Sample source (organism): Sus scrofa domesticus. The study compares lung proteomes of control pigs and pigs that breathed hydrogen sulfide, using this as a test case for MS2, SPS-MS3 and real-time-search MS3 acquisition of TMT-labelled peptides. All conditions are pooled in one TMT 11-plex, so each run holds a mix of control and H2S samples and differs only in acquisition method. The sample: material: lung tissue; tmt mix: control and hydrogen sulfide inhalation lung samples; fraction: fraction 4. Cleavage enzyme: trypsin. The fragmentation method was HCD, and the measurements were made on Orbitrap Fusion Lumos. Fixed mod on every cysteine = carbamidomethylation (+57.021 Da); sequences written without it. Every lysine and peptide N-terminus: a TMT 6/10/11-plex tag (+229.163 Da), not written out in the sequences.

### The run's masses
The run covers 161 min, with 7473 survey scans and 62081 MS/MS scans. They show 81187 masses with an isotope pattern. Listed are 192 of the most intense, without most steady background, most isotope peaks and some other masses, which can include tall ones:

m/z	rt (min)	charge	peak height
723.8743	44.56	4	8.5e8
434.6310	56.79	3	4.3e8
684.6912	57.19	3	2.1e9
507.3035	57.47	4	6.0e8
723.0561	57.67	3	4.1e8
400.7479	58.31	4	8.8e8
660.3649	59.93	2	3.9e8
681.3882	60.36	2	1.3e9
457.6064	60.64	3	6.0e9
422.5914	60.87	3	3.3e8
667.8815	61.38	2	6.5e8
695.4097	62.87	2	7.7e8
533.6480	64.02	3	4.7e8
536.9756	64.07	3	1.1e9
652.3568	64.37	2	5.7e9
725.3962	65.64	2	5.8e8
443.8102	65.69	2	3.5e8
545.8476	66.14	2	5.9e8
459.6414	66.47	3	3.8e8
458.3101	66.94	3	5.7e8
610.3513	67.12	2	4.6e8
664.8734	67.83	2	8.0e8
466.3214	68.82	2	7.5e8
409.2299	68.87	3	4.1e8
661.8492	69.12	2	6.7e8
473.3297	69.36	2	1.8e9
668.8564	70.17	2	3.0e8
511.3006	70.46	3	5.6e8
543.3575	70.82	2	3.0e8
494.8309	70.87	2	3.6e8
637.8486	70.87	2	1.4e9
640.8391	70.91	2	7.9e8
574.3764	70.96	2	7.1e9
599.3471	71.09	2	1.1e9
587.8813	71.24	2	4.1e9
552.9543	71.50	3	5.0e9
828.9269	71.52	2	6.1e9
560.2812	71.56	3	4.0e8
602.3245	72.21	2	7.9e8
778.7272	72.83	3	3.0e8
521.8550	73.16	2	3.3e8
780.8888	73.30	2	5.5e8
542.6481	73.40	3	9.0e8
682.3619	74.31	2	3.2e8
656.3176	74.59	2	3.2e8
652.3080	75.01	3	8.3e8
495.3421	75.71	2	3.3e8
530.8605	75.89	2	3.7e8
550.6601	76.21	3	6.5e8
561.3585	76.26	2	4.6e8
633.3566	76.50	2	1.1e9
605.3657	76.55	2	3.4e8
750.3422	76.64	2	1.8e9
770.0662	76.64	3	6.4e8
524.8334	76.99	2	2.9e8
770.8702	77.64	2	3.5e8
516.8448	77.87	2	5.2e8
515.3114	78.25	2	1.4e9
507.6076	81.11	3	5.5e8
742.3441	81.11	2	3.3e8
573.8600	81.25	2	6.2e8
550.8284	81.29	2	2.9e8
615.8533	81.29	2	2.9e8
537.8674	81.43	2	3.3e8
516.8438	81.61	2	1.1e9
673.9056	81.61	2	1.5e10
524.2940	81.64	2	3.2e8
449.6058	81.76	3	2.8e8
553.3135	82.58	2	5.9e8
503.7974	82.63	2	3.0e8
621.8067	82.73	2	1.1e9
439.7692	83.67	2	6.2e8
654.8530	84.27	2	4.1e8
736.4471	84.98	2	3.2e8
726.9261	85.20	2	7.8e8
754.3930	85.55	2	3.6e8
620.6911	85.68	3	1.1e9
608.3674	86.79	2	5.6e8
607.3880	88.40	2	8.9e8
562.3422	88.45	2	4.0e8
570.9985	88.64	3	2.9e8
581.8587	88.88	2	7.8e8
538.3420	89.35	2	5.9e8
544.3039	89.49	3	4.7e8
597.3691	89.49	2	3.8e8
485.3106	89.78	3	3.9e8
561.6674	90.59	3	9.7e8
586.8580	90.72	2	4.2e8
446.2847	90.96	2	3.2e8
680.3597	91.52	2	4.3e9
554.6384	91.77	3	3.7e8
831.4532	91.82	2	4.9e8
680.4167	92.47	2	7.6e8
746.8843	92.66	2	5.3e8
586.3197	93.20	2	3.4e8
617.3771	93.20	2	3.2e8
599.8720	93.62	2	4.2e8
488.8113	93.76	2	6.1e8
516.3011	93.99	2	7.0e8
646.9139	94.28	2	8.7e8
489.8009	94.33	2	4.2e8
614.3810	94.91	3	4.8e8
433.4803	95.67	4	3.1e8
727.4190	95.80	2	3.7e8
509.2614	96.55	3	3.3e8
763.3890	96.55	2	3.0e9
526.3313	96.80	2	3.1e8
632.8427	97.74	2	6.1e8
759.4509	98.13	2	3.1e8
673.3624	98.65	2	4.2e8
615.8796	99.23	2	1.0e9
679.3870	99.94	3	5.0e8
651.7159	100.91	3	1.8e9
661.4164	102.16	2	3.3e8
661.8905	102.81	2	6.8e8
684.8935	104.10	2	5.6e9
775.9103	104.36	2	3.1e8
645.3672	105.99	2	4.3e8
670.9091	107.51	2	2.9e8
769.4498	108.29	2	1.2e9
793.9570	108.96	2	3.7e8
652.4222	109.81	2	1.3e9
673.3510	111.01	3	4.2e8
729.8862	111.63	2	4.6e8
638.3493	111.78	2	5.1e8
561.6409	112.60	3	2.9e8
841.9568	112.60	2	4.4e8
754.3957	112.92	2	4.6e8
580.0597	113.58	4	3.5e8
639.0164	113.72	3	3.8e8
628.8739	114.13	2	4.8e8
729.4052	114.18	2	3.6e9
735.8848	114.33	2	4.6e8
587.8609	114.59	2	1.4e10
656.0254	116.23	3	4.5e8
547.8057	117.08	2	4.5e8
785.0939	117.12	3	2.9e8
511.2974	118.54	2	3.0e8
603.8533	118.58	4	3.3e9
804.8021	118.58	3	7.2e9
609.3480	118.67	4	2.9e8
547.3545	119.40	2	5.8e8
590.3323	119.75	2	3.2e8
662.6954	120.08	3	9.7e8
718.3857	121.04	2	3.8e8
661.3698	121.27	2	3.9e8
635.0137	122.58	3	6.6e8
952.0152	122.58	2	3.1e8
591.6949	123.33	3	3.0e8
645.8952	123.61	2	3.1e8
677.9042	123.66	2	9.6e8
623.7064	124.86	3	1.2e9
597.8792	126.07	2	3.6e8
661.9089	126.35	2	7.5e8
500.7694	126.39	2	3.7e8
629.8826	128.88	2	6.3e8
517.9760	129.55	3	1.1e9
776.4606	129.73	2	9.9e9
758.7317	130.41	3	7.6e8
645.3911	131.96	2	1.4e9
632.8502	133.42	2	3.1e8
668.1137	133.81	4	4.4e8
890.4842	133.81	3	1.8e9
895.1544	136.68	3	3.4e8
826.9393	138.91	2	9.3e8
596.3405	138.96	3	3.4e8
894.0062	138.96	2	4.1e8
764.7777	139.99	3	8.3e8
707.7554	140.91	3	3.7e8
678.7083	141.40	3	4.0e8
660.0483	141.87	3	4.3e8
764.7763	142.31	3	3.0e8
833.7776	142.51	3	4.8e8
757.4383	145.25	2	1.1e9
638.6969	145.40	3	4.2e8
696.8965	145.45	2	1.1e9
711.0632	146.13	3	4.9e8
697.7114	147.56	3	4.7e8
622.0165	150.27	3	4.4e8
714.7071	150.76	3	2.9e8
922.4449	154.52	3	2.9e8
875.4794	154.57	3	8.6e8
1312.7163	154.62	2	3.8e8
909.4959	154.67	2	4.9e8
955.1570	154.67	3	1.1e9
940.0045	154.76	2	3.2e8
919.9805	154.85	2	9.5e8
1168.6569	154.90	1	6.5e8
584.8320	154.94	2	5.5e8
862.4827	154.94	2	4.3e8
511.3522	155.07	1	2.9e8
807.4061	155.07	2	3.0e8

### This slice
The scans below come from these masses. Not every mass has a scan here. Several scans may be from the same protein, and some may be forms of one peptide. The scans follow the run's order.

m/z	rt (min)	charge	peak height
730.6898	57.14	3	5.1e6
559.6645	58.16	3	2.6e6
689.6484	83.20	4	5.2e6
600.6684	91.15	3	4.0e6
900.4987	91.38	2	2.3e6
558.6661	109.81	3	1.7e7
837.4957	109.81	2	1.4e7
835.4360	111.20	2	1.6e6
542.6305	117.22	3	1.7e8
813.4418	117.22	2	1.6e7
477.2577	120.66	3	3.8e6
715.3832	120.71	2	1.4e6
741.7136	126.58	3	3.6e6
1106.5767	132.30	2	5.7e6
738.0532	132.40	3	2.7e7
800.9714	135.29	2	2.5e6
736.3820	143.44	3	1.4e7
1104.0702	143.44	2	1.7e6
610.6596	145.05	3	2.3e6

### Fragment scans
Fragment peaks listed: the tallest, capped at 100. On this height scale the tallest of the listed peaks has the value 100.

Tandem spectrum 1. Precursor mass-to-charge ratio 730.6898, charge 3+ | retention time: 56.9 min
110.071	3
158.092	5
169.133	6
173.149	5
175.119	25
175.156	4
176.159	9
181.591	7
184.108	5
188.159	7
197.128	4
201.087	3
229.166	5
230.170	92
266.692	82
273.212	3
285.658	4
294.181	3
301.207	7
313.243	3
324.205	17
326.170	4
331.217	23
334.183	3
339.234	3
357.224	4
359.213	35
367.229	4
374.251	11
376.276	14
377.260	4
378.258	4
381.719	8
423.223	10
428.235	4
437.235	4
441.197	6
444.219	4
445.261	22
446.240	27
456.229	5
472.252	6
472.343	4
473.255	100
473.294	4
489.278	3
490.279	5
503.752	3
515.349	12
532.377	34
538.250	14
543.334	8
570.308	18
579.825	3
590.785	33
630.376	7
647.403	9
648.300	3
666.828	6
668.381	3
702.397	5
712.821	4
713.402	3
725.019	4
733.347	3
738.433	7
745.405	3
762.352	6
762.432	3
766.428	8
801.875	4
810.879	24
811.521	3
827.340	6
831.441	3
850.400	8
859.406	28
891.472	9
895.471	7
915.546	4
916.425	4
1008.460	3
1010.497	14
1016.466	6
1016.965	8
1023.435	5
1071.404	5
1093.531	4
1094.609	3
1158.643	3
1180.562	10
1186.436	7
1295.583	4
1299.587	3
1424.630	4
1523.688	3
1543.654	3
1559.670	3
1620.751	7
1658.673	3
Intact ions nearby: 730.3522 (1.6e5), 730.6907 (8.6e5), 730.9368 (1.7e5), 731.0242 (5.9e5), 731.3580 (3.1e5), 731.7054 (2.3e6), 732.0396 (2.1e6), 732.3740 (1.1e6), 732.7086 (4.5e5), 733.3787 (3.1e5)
Peak annotations: y1 +R at 175.119; y2 +K at 532.377; y2^2 at 266.692; y3 +D at 647.403; y3^2 at 324.205; y4 +D at 762.432; y4^2 at 381.719; y5 +E at 891.472; y5^2 at 446.240; y6^2 +D at 503.752; y7 +S at 1093.531; y8 +S at 1180.562; y8^2 at 590.785; y9 +D at 1295.583; y9^2 at 648.300; y10 +E at 1424.630; y10^2 at 712.821; y11 +V at 1523.688; y11^2 at 762.352; y12 +P at 1620.751; y12^2 at 810.879; y13^2 +P at 859.406; y14^2 +N at 916.425; b1 +E at 359.213; b2 +N at 473.255; b3 +P at 570.308; b5 +PV at 766.428; b6 +E at 895.471; b7 +D at 1010.497; b10 +SSD at 1299.587; b12 +ED at 1543.654; b13 +D at 1658.673; y1-17 at 158.092; y2-17 at 515.349; y3-17 at 630.376; y4-17 at 745.405; y5-18^2 at 437.235; y12-18^2 at 801.875; y13-18^2 at 850.400; b2-17 at 456.229; a1 at 331.217; a2 at 445.261; a5 at 738.433; prec-17^3 at 725.019; internal PV-28 at 169.133; internal PV at 197.128; internal PPV at 294.181; internal PVE at 326.170; internal PPVE at 423.223; internal PVED at 441.197; internal DK at 473.294; internal PPVED at 538.250; cleaved tag at 230.170
Match: ENPPVEDSSDEDDKR (0.99)
Protein: Dolichyl-diphosphooligosaccharide--protein glycosyltransferase subunit STT3B (STT3B, A0A8D0R8H0)

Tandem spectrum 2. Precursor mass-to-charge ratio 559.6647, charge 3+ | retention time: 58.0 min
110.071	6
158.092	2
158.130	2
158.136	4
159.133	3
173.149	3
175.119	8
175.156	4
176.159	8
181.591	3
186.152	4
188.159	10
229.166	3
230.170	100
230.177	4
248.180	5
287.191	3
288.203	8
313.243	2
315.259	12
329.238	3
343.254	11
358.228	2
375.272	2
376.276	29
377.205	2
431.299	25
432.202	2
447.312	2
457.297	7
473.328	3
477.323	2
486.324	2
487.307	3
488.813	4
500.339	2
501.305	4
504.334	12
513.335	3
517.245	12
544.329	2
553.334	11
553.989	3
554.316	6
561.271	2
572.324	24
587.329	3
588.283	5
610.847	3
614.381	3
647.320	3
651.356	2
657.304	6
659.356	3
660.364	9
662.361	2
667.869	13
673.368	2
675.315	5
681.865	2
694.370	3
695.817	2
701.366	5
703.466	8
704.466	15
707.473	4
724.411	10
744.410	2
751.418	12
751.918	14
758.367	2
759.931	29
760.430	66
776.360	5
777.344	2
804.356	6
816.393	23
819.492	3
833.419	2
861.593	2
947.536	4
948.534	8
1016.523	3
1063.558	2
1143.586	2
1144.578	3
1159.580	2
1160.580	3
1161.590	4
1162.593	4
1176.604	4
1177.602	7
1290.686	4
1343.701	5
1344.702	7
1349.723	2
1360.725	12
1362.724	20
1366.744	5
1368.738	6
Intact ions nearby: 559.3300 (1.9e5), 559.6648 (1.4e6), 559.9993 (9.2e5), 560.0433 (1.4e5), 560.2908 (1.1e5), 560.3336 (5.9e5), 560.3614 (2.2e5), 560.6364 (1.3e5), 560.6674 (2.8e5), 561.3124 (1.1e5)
Peak annotations: y1 +K at 376.276; y2 +Q at 504.334; y3 +K at 861.593; y3^2 at 431.299; y4^2 +D at 488.813; y5^2 +E at 553.334; y6^2 +D at 610.847; y7^2 +N at 667.869; b1 +I at 343.254; b2 +N at 457.297; b3 +D at 572.324; b4 +E at 701.366; b5 +D at 816.393; b6^2 +K at 587.329; b7^2 +Q at 651.356; y2-18 at 486.324; y2-17 at 487.307; y7-17^2 at 659.356; b3-18 at 554.316; a1 at 315.259; a3 at 544.329; a4 at 673.368; prec-17^3 at 553.989; cleaved tag at 230.170
Match: INDEDKQK (0.99)
Protein: Heat shock protein family A (Hsp70) member 8 (HSPA8, A0A286ZWK2)

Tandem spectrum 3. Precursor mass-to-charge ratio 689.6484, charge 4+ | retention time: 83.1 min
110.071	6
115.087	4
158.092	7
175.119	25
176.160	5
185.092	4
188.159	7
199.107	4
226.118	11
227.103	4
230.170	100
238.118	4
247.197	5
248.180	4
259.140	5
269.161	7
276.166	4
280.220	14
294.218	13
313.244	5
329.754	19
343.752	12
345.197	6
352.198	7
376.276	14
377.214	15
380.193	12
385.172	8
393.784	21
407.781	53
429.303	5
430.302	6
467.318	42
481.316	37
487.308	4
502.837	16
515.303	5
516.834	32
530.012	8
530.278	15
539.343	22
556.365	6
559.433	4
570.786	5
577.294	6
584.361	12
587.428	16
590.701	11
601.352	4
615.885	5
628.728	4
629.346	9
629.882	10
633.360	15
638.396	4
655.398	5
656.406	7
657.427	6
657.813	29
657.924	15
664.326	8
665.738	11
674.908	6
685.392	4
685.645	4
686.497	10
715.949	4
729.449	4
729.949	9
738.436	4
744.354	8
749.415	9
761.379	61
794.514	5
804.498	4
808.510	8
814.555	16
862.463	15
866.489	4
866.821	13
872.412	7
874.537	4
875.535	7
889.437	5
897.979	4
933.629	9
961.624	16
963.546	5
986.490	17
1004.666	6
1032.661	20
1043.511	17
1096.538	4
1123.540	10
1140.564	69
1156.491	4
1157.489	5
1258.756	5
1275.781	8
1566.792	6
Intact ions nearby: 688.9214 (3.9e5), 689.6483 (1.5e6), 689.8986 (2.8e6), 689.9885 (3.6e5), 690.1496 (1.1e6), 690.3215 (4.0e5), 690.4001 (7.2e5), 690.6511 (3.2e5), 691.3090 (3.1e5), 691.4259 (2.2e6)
Peak annotations: y1 +R at 175.119; y2 +T at 276.166; y3 +T at 377.214; y5 +AE at 577.294; y6 +S at 664.326; y7 +P at 761.379; y8 +Q at 889.437; y9 +P at 986.490; y10 +G at 1043.511; y11 +P at 1140.564; y11^2 at 570.786; y12^2 +K at 749.415; y14^2 +PE at 862.463; y15^2 +A at 897.979; b1 +K at 587.428; b1^2 at 294.218; b2 +V at 686.497; b2^2 at 343.752; b3 +Q at 814.555; b3^2 at 407.781; b4 +F at 961.624; b4^2 at 481.316; b5 +A at 1032.661; b5^2 at 516.834; b7 +PE at 1258.756; b7^2 at 629.882; b8^2 +K at 808.510; b8^3 at 539.343; b10^3 +PG at 590.701; b12^3 +PQ at 665.738; y1-17 at 158.092; y2-17 at 259.140; y7-17 at 744.354; y8-17 at 872.412; y11-17 at 1123.540; a1 at 559.433; a4 at 933.629; a5 at 1004.666; prec-17^4 at 685.392; internal PS at 185.092; internal PE-28 at 199.107; internal PQ at 226.118; internal PE at 227.103; internal PGPQ at 380.193; internal PSAE at 385.172; internal EK at 487.308; internal PEK at 584.361; internal APEK at 655.398; internal PEKPG at 738.436; cleaved tag at 230.170; prec-17^4 iso1 at 685.645
Match: KVQFAPEKPGPQPSAETTR (0.99)
Protein: Beta-arrestin-2 (A0A8D0QP33)

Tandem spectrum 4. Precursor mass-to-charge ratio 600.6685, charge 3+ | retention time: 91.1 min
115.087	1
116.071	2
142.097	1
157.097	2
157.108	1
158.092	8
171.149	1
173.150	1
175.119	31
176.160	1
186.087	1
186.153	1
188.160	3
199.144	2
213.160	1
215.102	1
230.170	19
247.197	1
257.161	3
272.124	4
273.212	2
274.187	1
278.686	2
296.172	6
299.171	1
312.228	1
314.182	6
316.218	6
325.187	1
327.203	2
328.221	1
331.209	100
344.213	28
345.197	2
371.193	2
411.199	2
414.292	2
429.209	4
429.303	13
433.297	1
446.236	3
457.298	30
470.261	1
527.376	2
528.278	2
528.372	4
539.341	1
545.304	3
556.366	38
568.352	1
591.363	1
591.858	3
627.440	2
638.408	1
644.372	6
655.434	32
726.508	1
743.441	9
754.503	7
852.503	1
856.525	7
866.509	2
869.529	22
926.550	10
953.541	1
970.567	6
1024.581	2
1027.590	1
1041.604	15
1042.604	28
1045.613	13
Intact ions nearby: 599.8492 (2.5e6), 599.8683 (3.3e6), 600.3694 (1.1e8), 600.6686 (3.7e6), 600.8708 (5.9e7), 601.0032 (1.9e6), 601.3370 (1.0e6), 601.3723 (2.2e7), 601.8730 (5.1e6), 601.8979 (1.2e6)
Peak annotations: y2 +GK at 433.297; b2 +AL at 414.292; b3 +L at 527.376; b4 +Q at 655.434; b4-17 at 638.408; a1 at 273.212; a4 at 627.440; cleaved tag at 230.170
Match: ALLQQQPEDDGK (0.90)
Protein: Signal recognition particle subunit SRP68 (SRP68, F1RW08)
Likely interfering peptide: NIVVVDGVR (2+), giving y1 at 175.119; y2 at 274.187; y3 at 331.209; y4 at 446.236; b2 at 457.298; y5 at 545.304; b3 at 556.366; y6 at 644.372; y7 at 743.441; b5 at 754.503; y8 at 856.525; b6 at 869.529; b7 at 926.550

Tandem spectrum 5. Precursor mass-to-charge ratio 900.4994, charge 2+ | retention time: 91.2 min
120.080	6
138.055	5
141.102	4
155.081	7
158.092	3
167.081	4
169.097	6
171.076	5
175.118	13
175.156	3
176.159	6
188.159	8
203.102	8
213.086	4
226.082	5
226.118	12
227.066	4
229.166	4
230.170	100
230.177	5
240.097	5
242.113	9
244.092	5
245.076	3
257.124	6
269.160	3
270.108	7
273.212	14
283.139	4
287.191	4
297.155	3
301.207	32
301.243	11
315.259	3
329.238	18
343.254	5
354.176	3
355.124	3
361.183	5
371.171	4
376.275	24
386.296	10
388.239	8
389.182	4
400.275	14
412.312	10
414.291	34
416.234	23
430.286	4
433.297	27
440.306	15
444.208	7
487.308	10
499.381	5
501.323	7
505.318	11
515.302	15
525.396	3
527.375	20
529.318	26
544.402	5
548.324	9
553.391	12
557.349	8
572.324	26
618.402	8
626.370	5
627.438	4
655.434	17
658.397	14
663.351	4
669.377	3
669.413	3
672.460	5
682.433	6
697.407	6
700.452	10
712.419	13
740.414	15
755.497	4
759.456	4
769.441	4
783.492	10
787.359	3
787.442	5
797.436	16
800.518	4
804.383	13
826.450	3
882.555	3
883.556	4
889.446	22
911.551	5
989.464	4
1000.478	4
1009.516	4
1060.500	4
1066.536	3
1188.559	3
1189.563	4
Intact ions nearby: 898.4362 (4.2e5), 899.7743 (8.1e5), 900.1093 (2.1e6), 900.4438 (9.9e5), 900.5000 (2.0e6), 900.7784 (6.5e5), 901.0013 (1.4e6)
The same neutral mass as scan 4, at another charge and at about the same time. Shared peaks include that scan's b2, b3, b4 and y2.
Peak annotations: y1 +K at 376.275; y2 +G at 433.297; y3 +D at 548.324; y4 +D at 663.351; y6 +PE at 889.446; b1 +A at 301.207; b2 +L at 414.291; b3 +L at 527.375; b4 +Q at 655.434; b5 +Q at 783.492; b6 +Q at 911.551; y7-17 at 1000.478; a1 at 273.212; a2 at 386.296; a3 at 499.381; a4 at 627.438; a5 at 755.497; a6 at 883.556; internal QQP at 354.176; cleaved tag at 230.170
Match: ALLQQQPEDDGK (0.99)
Protein: Signal recognition particle subunit SRP68 (SRP68, F1RW08)

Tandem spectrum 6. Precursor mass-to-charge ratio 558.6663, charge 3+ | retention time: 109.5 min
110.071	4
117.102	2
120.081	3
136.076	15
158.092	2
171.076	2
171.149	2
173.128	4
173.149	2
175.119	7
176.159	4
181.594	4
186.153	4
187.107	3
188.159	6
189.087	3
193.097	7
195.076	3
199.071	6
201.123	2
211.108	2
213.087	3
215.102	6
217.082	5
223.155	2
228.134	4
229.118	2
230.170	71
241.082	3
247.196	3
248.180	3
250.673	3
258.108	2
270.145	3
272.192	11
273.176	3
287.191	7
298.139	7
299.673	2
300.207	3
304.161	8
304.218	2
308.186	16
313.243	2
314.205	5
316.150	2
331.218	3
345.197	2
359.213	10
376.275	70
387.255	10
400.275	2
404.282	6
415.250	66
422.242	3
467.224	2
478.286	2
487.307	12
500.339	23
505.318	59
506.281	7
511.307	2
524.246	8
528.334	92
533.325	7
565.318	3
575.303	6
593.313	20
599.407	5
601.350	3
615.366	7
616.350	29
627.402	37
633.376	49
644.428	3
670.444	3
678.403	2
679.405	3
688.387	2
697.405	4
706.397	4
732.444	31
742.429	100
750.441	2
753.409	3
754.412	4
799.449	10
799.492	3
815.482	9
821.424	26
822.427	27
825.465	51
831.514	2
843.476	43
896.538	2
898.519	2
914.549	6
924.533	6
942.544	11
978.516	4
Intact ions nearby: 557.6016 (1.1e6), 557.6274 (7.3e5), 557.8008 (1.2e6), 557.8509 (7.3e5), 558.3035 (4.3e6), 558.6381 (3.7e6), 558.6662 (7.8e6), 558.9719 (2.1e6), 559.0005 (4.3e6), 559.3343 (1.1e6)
Peak annotations: y1 +K at 376.275; y2 +E at 505.318; y3 +Q at 633.376; y4 +V at 732.444; y5 +V at 831.514; b1 +G at 287.191; b2 +Q at 415.250; b3 +I at 528.334; b4 +V at 627.402; b5 +D at 742.429; b6 +T at 843.476; b7 +V at 942.544; y2-18 at 487.307; y3-18 at 615.366; y3-17 at 616.350; y3-18^2 at 308.186; y6-18 at 914.549; y8-17^2 at 565.318; b3-17 at 511.307; b6-18 at 825.465; b7-18 at 924.533; a2 at 387.255; a3 at 500.339; a4 at 599.407; a6 at 815.482; internal TV-28 at 173.128; internal VD-28 at 187.107; internal DT-28 at 189.087; internal DT-18 at 199.071; internal TV at 201.123; internal VD at 215.102; internal DT at 217.082; internal VQ at 228.134; internal QE at 258.108; internal VDT-18 at 298.139; internal VDT at 316.150; cleaved tag at 230.170
Match: GQIVDTVVQEK (0.99)
Protein: Catechol O-methyltransferase (A0A8D1T9I2)

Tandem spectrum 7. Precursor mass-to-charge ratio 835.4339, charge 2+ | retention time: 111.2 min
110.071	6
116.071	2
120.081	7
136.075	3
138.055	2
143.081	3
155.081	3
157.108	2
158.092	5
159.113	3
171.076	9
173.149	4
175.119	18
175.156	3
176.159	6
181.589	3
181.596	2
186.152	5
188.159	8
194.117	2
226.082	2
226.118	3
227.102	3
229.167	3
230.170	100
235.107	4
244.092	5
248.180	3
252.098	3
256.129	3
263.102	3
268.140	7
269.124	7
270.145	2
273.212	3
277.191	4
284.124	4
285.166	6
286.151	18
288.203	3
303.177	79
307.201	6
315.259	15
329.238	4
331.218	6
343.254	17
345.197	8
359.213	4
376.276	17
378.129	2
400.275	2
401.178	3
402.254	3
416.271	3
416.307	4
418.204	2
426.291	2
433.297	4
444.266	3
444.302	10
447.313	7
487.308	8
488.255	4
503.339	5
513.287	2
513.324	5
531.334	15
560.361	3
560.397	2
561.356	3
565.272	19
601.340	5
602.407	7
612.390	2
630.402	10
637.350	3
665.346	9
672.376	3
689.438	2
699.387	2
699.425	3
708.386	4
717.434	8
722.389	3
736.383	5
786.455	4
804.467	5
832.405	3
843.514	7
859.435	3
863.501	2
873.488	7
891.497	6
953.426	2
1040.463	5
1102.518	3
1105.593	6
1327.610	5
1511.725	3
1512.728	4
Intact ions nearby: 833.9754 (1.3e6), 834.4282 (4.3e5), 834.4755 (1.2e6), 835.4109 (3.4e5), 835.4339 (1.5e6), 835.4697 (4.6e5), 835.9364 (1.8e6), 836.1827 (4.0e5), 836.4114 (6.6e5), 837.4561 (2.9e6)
Peak annotations: y1 +R at 175.119; y2 +Q at 303.177; y3 +D at 418.204; y4 +F at 565.272; y8 at 953.426; y9 +S at 1040.463; y12 +TSV at 1327.610; b1 +L at 343.254; b2 +T at 444.302; b3 +S at 531.334; b4 +V at 630.402; b5 +S at 717.434; b6 +S at 804.467; b7 +S at 891.497; b9 +VD at 1105.593; y1-18 at 157.108; y1-17 at 158.092; y2-18 at 285.166; y2-17 at 286.151; y3-17 at 401.178; b2-18 at 426.291; b3-18 at 513.324; b4-18 at 612.390; b5-18 at 699.425; b6-18 at 786.455; b7-18 at 873.488; a1 at 315.259; a2 at 416.307; a3 at 503.339; a4 at 602.407; a5 at 689.438; a7 at 863.501; internal DF-28 at 235.107; internal DQ at 244.092; internal DF at 263.102; internal DFD at 378.129; imm F at 120.081; cleaved tag at 230.170
Match: LTSVSSSVDFDQR (0.99)
Protein: Transmembrane protein 63B (TMEM63B, A0A8D2A5X8)

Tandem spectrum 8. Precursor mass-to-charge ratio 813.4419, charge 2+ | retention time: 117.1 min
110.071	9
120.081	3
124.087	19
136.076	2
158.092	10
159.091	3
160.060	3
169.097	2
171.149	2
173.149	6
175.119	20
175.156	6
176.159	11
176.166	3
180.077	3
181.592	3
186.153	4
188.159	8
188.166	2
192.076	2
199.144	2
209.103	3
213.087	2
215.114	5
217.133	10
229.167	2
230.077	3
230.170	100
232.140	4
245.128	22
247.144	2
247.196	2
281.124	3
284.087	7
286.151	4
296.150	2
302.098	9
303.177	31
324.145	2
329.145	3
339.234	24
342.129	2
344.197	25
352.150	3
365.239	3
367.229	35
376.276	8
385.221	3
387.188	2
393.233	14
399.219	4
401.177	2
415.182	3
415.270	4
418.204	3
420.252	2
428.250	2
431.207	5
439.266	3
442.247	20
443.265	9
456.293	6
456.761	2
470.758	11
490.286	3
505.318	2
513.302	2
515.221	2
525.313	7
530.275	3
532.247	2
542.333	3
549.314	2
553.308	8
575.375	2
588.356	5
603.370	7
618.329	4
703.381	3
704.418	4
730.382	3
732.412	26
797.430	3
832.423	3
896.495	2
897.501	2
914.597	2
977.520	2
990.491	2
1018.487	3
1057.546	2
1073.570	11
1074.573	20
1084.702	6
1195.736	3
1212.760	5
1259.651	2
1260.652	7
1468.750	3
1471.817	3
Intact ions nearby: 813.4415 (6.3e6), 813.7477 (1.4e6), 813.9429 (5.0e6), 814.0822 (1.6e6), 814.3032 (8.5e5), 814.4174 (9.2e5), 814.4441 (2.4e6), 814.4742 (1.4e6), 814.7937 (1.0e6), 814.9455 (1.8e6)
Peak annotations: y1 +R at 175.119; y2 +G at 232.140; y3 +A at 303.177; y4 +D at 418.204; y5 +N at 532.247; y7 +VV at 730.382; y10 +PFV at 1073.570; y11 +W at 1259.651; b1 +H at 367.229; b2 +W at 553.308; b4 +PF at 797.430; b5 +V at 896.495; y1-17 at 158.092; y2-17 at 215.114; y3-17 at 286.151; y4-17 at 401.177; y5-17 at 515.221; a1 at 339.234; a2 at 525.313; internal VND at 329.145; internal PFV at 344.197; internal WPF at 431.207; internal PFVV at 443.265; internal WPFV at 530.275; internal PFVVV at 542.333; imm H at 110.071; imm F at 120.081; imm W at 159.091; cleaved tag at 230.170; b5 iso1 at 897.501
Match: HWPFVVVNDAGR (0.99)
Protein: Heat shock protein family A (Hsp70) member 8 (HSPA8, A0A286ZWK2)

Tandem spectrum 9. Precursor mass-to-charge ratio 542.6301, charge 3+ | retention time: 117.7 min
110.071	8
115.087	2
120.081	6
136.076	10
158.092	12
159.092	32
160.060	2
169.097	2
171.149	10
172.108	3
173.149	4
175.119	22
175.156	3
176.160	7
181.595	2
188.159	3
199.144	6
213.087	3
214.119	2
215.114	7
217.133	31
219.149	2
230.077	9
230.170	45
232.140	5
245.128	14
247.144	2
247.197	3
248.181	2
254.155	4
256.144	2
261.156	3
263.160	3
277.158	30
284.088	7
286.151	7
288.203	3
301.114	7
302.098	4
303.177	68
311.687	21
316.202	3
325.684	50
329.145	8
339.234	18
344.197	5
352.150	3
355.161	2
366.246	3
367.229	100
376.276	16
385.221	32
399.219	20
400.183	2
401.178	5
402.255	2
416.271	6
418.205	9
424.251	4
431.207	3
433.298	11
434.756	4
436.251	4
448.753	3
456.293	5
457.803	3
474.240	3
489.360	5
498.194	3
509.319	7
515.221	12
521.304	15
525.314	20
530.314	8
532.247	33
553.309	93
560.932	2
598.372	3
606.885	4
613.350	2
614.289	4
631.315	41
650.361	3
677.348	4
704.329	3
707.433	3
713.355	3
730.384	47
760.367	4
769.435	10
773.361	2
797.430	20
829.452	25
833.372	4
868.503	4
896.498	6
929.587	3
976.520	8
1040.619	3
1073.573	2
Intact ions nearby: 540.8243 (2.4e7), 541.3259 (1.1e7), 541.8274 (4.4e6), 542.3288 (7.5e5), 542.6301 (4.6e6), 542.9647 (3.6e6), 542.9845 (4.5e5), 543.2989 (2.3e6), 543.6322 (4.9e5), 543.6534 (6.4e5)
The same neutral mass as scan 8, at another charge. Shared peaks include that scan's b5, y1, y2, y3, y4, y5, y7 and y10.
Peak annotations: y1 +R at 175.119; y2 +G at 232.140; y3 +A at 303.177; y4 +D at 418.205; y5 +N at 532.247; y6 +V at 631.315; y7 +V at 730.384; y8 +V at 829.452; y9 +F at 976.520; y10 +P at 1073.573; b1 +H at 367.229; b2 +W at 553.309; b2^2 at 277.158; b3 +P at 650.361; b3^2 at 325.684; b4 +F at 797.430; b4^2 at 399.219; b5 +V at 896.498; b5^2 at 448.753; y1-17 at 158.092; y2-17 at 215.114; y3-17 at 286.151; y4-17 at 401.178; y5-17 at 515.221; y6-17 at 614.289; y7-17 at 713.355; a1 at 339.234; a2 at 525.314; a4 at 769.435; a5 at 868.503; internal VV-28 at 171.149; internal VV at 199.144; internal VN at 214.119; internal PF-28 at 217.133; internal FV-28 at 219.149; internal ND at 230.077; internal PF at 245.128; internal FV at 247.144; internal NDA at 301.114; internal VND at 329.145; internal PFV at 344.197; internal VNDA at 400.183; internal WPF at 431.207; imm H at 110.071; imm F at 120.081; imm W at 159.092; cleaved tag at 230.170
Match: HWPFVVVNDAGR (0.99)
Protein: Heat shock protein family A (Hsp70) member 8 (HSPA8, A0A286ZWK2)

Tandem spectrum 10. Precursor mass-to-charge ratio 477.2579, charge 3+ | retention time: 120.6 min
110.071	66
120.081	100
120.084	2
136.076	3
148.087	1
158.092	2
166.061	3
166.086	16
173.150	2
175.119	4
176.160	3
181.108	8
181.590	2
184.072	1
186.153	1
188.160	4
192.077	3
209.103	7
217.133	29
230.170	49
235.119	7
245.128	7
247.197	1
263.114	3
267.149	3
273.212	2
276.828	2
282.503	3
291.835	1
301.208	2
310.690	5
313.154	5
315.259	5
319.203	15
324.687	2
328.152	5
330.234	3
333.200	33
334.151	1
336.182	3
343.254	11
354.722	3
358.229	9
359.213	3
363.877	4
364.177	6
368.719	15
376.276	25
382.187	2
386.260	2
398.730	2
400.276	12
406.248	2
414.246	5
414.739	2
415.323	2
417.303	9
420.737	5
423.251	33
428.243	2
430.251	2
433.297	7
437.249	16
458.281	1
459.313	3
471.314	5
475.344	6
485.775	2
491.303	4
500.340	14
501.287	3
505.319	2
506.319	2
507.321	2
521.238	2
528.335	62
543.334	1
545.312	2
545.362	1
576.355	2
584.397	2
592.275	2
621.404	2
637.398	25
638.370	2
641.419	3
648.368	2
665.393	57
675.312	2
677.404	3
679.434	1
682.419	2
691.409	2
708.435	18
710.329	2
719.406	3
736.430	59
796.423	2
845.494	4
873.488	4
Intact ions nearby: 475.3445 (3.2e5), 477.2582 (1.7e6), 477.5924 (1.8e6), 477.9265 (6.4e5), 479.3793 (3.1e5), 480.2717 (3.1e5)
Peak annotations: y1 +F at 166.086; y2 +F at 313.154; b1 +L at 343.254; b2 +G at 400.276; b3 +Q at 528.335; b4 +H at 665.393; b4^2 at 333.200; b5 +A at 736.430; b5^2 at 368.719; b6 +H at 873.488; b6^2 at 437.249; b7^2 +P at 485.775; b4-17 at 648.368; b4-17^2 at 324.687; b5-17 at 719.406; b6-18^2 at 428.243; a1 at 315.259; a3 at 500.340; a4 at 637.398; a5 at 708.435; a6 at 845.494; internal HA-28 at 181.108; internal HA at 209.103; internal PF-28 at 217.133; internal HP at 235.119; internal PF at 245.128; internal HPF at 382.187; imm H at 110.071; imm F at 120.081; cleaved tag at 230.170
Match: LGQHAHPFFF (0.99)
Protein: Beta-arrestin-2 (A0A8D0QP33)

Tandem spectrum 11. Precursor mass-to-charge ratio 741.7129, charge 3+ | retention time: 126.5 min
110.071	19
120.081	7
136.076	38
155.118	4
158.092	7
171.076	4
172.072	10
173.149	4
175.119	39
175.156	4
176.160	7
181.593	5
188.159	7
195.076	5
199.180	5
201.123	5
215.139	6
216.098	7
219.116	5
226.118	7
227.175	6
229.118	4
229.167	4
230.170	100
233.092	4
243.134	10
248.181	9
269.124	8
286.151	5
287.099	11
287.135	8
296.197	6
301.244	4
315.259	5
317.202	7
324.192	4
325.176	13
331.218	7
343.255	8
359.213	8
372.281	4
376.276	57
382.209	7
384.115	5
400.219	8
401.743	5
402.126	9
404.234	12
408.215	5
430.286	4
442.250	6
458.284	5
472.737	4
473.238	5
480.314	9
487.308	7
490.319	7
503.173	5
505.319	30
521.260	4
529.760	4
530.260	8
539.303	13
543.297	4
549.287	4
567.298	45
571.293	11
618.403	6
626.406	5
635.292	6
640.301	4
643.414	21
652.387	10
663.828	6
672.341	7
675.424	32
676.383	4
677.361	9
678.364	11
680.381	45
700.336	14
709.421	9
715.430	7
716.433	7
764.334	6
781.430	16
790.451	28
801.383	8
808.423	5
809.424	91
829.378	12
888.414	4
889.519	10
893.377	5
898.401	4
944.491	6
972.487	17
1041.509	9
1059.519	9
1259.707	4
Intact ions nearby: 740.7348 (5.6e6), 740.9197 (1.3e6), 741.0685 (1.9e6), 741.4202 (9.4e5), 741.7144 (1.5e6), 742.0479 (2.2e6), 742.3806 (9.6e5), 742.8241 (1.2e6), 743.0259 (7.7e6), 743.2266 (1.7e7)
Peak annotations: y1 +K at 376.276; y2 +E at 505.319; y3 +L at 618.403; y4 +G at 675.424; y5 +D at 790.451; y6 +V at 889.519; b1 +S at 317.202; b2 +S at 404.234; b3 +Y at 567.298; b4 +L at 680.381; b5 +E at 809.424; b6 +Y at 972.487; b7 +S at 1059.519; y2-18 at 487.308; b3-18 at 549.287; b7-18 at 1041.509; a3 at 539.303; a4 at 652.387; a5 at 781.430; a6 at 944.491; imm Y at 136.076; cleaved tag at 230.170
Match: SSYLEYSQM(ox)VDGLEK (0.99)
Protein: Catechol O-methyltransferase (A0A8D1T9I2)

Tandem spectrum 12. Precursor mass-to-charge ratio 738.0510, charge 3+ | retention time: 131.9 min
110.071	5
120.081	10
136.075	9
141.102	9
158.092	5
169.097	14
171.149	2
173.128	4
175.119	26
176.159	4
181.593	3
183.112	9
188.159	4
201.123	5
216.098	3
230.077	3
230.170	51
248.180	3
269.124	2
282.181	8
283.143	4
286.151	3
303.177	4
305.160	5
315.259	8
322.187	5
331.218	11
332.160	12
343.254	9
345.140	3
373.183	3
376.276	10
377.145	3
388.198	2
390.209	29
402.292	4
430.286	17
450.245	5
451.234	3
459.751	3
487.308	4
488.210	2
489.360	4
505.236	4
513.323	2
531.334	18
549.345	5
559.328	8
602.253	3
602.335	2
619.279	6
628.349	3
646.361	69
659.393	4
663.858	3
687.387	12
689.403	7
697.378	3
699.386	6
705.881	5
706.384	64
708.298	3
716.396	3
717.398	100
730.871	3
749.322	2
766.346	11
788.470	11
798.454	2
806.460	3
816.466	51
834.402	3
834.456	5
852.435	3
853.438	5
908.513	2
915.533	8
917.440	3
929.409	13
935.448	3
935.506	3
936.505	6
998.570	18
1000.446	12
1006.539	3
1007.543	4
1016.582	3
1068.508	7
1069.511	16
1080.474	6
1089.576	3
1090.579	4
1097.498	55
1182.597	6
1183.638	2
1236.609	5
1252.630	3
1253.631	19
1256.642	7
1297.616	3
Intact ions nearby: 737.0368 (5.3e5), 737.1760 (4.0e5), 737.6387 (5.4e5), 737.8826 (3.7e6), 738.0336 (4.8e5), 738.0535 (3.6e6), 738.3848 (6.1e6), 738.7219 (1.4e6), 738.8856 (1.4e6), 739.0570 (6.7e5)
Peak annotations: y1 +R at 175.119; y2 +Q at 303.177; y3 +S at 390.209; y4 +D at 505.236; y5 +N at 619.279; y6 +F at 766.346; y7 +Y at 929.409; y8 +A at 1000.446; y9 +P at 1097.498; y11 +TV at 1297.616; b1 +T at 331.218; b2 +V at 430.286; b3 +T at 531.334; b4 +N(deam) at 646.361; b5 +A at 717.398; b6 +V at 816.466; b7 +V at 915.533; b8 +T at 1016.582; y1-17 at 158.092; y2-17 at 286.151; y3-17 at 373.183; y4-17 at 488.210; y5-17 at 602.253; y6-17 at 749.322; y9-17 at 1080.474; b3-18 at 513.323; b4-18 at 628.349; b5-18 at 699.386; b6-18 at 798.454; b8-18 at 998.570; a2 at 402.292; a5 at 689.403; a6 at 788.470; internal PA-28 at 141.102; internal PA at 169.097; internal VT-28 at 173.128; internal VT-18 at 183.112; internal VT at 201.123; internal SQ at 216.098; internal ND at 230.077; internal PAY at 332.160; internal FND at 377.145; internal PAYFND at 708.298; imm F at 120.081; imm Y at 136.075; cleaved tag at 230.170
Match: TVTN(deam)AVVTVPAYFNDSQR (0.99)
Protein: Heat shock protein family A (Hsp70) member 8 (HSPA8, A0A286ZWK2)

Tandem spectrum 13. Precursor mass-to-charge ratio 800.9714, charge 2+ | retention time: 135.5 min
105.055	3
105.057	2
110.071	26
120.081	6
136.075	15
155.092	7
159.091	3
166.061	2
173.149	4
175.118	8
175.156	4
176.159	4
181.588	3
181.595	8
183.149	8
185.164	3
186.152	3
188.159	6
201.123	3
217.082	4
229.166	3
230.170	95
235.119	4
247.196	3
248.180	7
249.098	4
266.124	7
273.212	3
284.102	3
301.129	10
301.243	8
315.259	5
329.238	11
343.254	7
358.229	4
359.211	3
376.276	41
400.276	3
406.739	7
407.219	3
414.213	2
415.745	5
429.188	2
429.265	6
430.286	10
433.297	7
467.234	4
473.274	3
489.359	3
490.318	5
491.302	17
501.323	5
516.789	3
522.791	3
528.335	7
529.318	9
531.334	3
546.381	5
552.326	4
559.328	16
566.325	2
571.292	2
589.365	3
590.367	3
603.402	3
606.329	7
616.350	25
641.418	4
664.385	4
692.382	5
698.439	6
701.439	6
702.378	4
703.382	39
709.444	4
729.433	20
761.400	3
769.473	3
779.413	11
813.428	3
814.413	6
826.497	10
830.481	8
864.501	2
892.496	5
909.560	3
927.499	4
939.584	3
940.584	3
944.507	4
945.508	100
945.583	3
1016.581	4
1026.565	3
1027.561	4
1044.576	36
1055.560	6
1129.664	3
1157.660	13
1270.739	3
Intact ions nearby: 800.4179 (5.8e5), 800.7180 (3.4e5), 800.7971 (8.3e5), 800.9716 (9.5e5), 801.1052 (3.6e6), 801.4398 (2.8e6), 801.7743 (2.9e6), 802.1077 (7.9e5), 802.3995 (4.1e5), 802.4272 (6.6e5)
Peak annotations: y1 +K at 376.276; y2 +G at 433.297; y3 +I at 546.381; y4 +Y at 709.444; y6 +SL at 909.560; b1 +I at 343.254; b2 +G at 400.276; b3 +E at 529.318; b4 +Y at 692.382; b5 +S at 779.413; b6 +L at 892.496; b7 +Y at 1055.560; b5-18 at 761.400; a1 at 315.259; a3 at 501.323; a4 at 664.385; a6 at 864.501; a7 at 1027.561; imm Y at 136.075; cleaved tag at 230.170
Match: IGEYSLYIGK (0.99)
Protein: Serum amyloid P-component (APCS, O19063)
Likely interfering peptide: VTEGLTDVILYHQPDDK (3+), giving b2 at 430.286; y2 at 491.302; b3 at 559.328; y3 at 606.329; b4 at 616.350; y4 at 703.382; b5 at 729.433; b6 at 830.481; b7 at 945.508; b8 at 1044.576; b9 at 1157.660; b10 at 1270.739

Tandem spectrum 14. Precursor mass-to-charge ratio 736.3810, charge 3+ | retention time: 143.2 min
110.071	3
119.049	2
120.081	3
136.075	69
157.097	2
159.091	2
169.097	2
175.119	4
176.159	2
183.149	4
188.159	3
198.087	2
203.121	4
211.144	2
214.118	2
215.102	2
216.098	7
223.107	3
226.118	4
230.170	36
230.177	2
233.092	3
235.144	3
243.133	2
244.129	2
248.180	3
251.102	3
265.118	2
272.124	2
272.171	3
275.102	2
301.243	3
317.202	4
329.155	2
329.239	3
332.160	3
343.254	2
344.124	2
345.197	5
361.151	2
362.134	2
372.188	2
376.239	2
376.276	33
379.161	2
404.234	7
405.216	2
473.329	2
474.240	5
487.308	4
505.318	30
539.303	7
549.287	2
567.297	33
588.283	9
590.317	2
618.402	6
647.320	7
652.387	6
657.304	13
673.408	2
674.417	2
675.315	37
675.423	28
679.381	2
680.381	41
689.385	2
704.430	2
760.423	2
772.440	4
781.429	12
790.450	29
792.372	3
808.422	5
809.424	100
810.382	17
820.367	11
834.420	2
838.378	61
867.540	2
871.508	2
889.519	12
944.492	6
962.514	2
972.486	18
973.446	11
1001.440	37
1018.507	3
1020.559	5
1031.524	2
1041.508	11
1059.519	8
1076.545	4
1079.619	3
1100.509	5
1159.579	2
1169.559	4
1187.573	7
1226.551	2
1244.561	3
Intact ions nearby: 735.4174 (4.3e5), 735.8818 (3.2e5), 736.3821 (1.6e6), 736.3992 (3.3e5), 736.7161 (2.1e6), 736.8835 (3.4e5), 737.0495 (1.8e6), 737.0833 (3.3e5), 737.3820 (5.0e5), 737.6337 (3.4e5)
Compared with scan 11, this peptide measures about 16.00 Da lighter. Shared peaks include that scan's b6, b7, y1, y2, y3, y4, y5 and y6.
Peak annotations: y1 +K at 376.276; y2 +E at 505.318; y3 +L at 618.402; y4 +G at 675.423; y5 +D at 790.450; y6 +V at 889.519; y7 +M at 1020.559; b1 +S at 317.202; b2 +S at 404.234; b3 +Y at 567.297; b4 +L at 680.381; b5 +E at 809.424; b6 +Y at 972.486; b7 +S at 1059.519; b8 +Q at 1187.573; y2-18 at 487.308; y5-18 at 772.440; y6-18 at 871.508; b3-18 at 549.287; b7-18 at 1041.508; b8-18 at 1169.559; a2 at 376.239; a3 at 539.303; a4 at 652.387; a5 at 781.429; a6 at 944.492; a7 at 1031.524; a8 at 1159.579; internal SQ-18 at 198.087; internal VD at 215.102; internal SQ at 216.098; internal SY-28 at 223.107; internal SY-18 at 233.092; internal LE at 243.133; internal SY at 251.102; internal VDG at 272.124; internal YSQ-18 at 361.151; internal YSQ at 379.161; imm Y at 136.075; cleaved tag at 230.170
Match: SSYLEYSQMVDGLEK (0.99)
Protein: Catechol O-methyltransferase (A0A8D1T9I2)

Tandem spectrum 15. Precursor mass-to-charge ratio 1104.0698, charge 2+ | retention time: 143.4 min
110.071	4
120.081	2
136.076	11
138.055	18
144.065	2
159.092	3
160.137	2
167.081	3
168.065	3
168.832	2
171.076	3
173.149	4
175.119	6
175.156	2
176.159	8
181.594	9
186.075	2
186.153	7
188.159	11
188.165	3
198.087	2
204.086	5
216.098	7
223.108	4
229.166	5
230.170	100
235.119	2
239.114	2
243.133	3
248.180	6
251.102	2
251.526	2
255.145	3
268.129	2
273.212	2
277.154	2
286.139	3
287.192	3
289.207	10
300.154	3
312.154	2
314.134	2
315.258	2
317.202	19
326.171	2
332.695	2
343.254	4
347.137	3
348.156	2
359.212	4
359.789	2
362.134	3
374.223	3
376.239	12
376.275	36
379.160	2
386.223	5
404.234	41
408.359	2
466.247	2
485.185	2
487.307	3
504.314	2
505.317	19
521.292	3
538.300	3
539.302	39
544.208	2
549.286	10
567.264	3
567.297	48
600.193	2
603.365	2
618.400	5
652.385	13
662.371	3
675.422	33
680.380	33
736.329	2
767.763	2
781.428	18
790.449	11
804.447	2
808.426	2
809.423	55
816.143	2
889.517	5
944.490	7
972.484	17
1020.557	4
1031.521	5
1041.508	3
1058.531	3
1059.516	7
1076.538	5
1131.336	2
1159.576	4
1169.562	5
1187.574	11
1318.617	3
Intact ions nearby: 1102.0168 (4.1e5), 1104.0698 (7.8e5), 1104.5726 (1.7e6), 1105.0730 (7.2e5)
The same neutral mass as scan 14, in a different charge state and at about the same time. The peaks in common include scan 14's b8, y1, y2, y3, y4, y5, y6 and y7.
Peak annotations: y1 +K at 376.275; y2 +E at 505.317; y3 +L at 618.400; y4 +G at 675.422; y5 +D at 790.449; y6 +V at 889.517; y7 +M at 1020.557; b1 +S at 317.202; b2 +S at 404.234; b3 +Y at 567.297; b4 +L at 680.380; b5 +E at 809.423; b6 +Y at 972.484; b7 +S at 1059.516; b8 +Q at 1187.574; b9 +M at 1318.617; y2-18 at 487.307; b2-18 at 386.223; b3-18 at 549.286; b4-18 at 662.371; b7-18 at 1041.508; b8-18 at 1169.562; a1 at 289.207; a2 at 376.239; a3 at 539.302; a4 at 652.385; a5 at 781.428; a6 at 944.490; a7 at 1031.521; a8 at 1159.576; internal SQ-18 at 198.087; internal SQ at 216.098; internal SY-28 at 223.108; internal LE at 243.133; internal SY at 251.102; internal YL at 277.154; internal DGL at 286.139; internal GLE at 300.154; internal SQM at 347.137; internal YSQ at 379.160; imm Y at 136.076; cleaved tag at 230.170
Match: SSYLEYSQMVDGLEK (0.99)
Protein: Catechol O-methyltransferase (A0A8D1T9I2)

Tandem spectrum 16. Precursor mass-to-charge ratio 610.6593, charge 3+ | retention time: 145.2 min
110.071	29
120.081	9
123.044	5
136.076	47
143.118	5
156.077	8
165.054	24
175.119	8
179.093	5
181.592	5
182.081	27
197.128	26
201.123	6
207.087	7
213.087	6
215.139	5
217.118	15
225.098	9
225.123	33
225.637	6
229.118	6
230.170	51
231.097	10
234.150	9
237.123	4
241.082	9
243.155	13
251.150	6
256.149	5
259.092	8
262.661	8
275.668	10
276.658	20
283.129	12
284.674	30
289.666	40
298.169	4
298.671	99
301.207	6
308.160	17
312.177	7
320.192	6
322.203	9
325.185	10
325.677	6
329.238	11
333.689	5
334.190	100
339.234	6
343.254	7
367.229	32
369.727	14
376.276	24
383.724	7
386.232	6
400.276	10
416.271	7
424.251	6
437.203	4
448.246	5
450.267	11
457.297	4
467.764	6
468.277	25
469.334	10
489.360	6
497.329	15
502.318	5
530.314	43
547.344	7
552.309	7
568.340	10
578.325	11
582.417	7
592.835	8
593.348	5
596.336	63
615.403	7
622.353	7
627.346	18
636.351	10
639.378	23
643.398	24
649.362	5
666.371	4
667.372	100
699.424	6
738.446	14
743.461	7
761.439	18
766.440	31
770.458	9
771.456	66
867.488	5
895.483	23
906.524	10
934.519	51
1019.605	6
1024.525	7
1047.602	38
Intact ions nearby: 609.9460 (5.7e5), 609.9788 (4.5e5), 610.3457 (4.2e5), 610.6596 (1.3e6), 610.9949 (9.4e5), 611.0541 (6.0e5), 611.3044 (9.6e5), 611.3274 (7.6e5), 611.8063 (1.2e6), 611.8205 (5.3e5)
Peak annotations: y1 +Y at 182.081; y2 +T at 283.129; b1 +V at 329.238; b2 +S at 416.271; b3 +N at 530.314; b4 +L at 643.398; b5 +Q at 771.456; b6 +Y at 934.519; b7 +L at 1047.602; b8^2 +H at 592.835; b9^2 +S at 636.351; b9-18^2 at 627.346; a3 at 502.318; a4 at 615.403; a5 at 743.461; a6 at 906.524; a7 at 1019.605; imm H at 110.071; imm Y at 136.076; cleaved tag at 230.170
Match: VSNLQYLHSYLTY (0.99)
Protein: Signal recognition particle subunit SRP68 (SRP68, F1RW08)

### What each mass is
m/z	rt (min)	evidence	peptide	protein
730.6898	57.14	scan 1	ENPPVEDSSDEDDKR	STT3B
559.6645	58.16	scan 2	INDEDKQK	HSPA8
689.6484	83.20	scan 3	KVQFAPEKPGPQPSAETTR	Beta-arrestin-2 (A0A8D0QP33)
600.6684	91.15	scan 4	ALLQQQPEDDGK	SRP68
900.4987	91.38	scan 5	ALLQQQPEDDGK	SRP68
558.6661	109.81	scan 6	GQIVDTVVQEK	Catechol O-methyltransferase (A0A8D1T9I2)
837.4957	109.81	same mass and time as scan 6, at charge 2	GQIVDTVVQEK	Catechol O-methyltransferase (A0A8D1T9I2)
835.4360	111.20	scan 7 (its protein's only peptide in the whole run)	LTSVSSSVDFDQR	TMEM63B (rests on one peptide)
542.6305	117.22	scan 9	HWPFVVVNDAGR	HSPA8
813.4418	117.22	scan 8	HWPFVVVNDAGR	HSPA8
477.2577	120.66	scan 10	LGQHAHPFFF	Beta-arrestin-2 (A0A8D0QP33)
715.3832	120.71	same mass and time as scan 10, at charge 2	LGQHAHPFFF	Beta-arrestin-2 (A0A8D0QP33)
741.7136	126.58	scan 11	SSYLEYSQM(ox)VDGLEK	Catechol O-methyltransferase (A0A8D1T9I2)
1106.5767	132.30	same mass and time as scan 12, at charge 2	TVTN(deam)AVVTVPAYFNDSQR	HSPA8
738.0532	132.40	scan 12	TVTN(deam)AVVTVPAYFNDSQR	HSPA8
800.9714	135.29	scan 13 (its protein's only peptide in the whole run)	IGEYSLYIGK	APCS (rests on one peptide)
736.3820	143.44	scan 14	SSYLEYSQMVDGLEK	Catechol O-methyltransferase (A0A8D1T9I2)
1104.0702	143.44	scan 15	SSYLEYSQMVDGLEK	Catechol O-methyltransferase (A0A8D1T9I2)
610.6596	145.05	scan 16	VSNLQYLHSYLTY	SRP68

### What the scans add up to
- Scans 2, 8, 9 and 12: 3 peptides of Heat shock protein family A (Hsp70) member 8 (HSPA8, A0A286ZWK2). These scans cover residues 123-134, 172-189 and 609-616 of its 693 residues.
- Scans 3 and 10: 2 peptides of Beta-arrestin-2 (A0A8D0QP33). These scans cover residues 109-118 and 171-189 of its 763 residues.
- Scans 4, 5 and 16: 2 peptides of Signal recognition particle subunit SRP68 (SRP68, F1RW08). These scans cover residues 477-489 and 509-520 of its 730 residues.
- Scans 6, 11, 14 and 15: 2 peptides of Catechol O-methyltransferase (A0A8D1T9I2). These scans cover residues 96-106 and 244-258 of its 270 residues.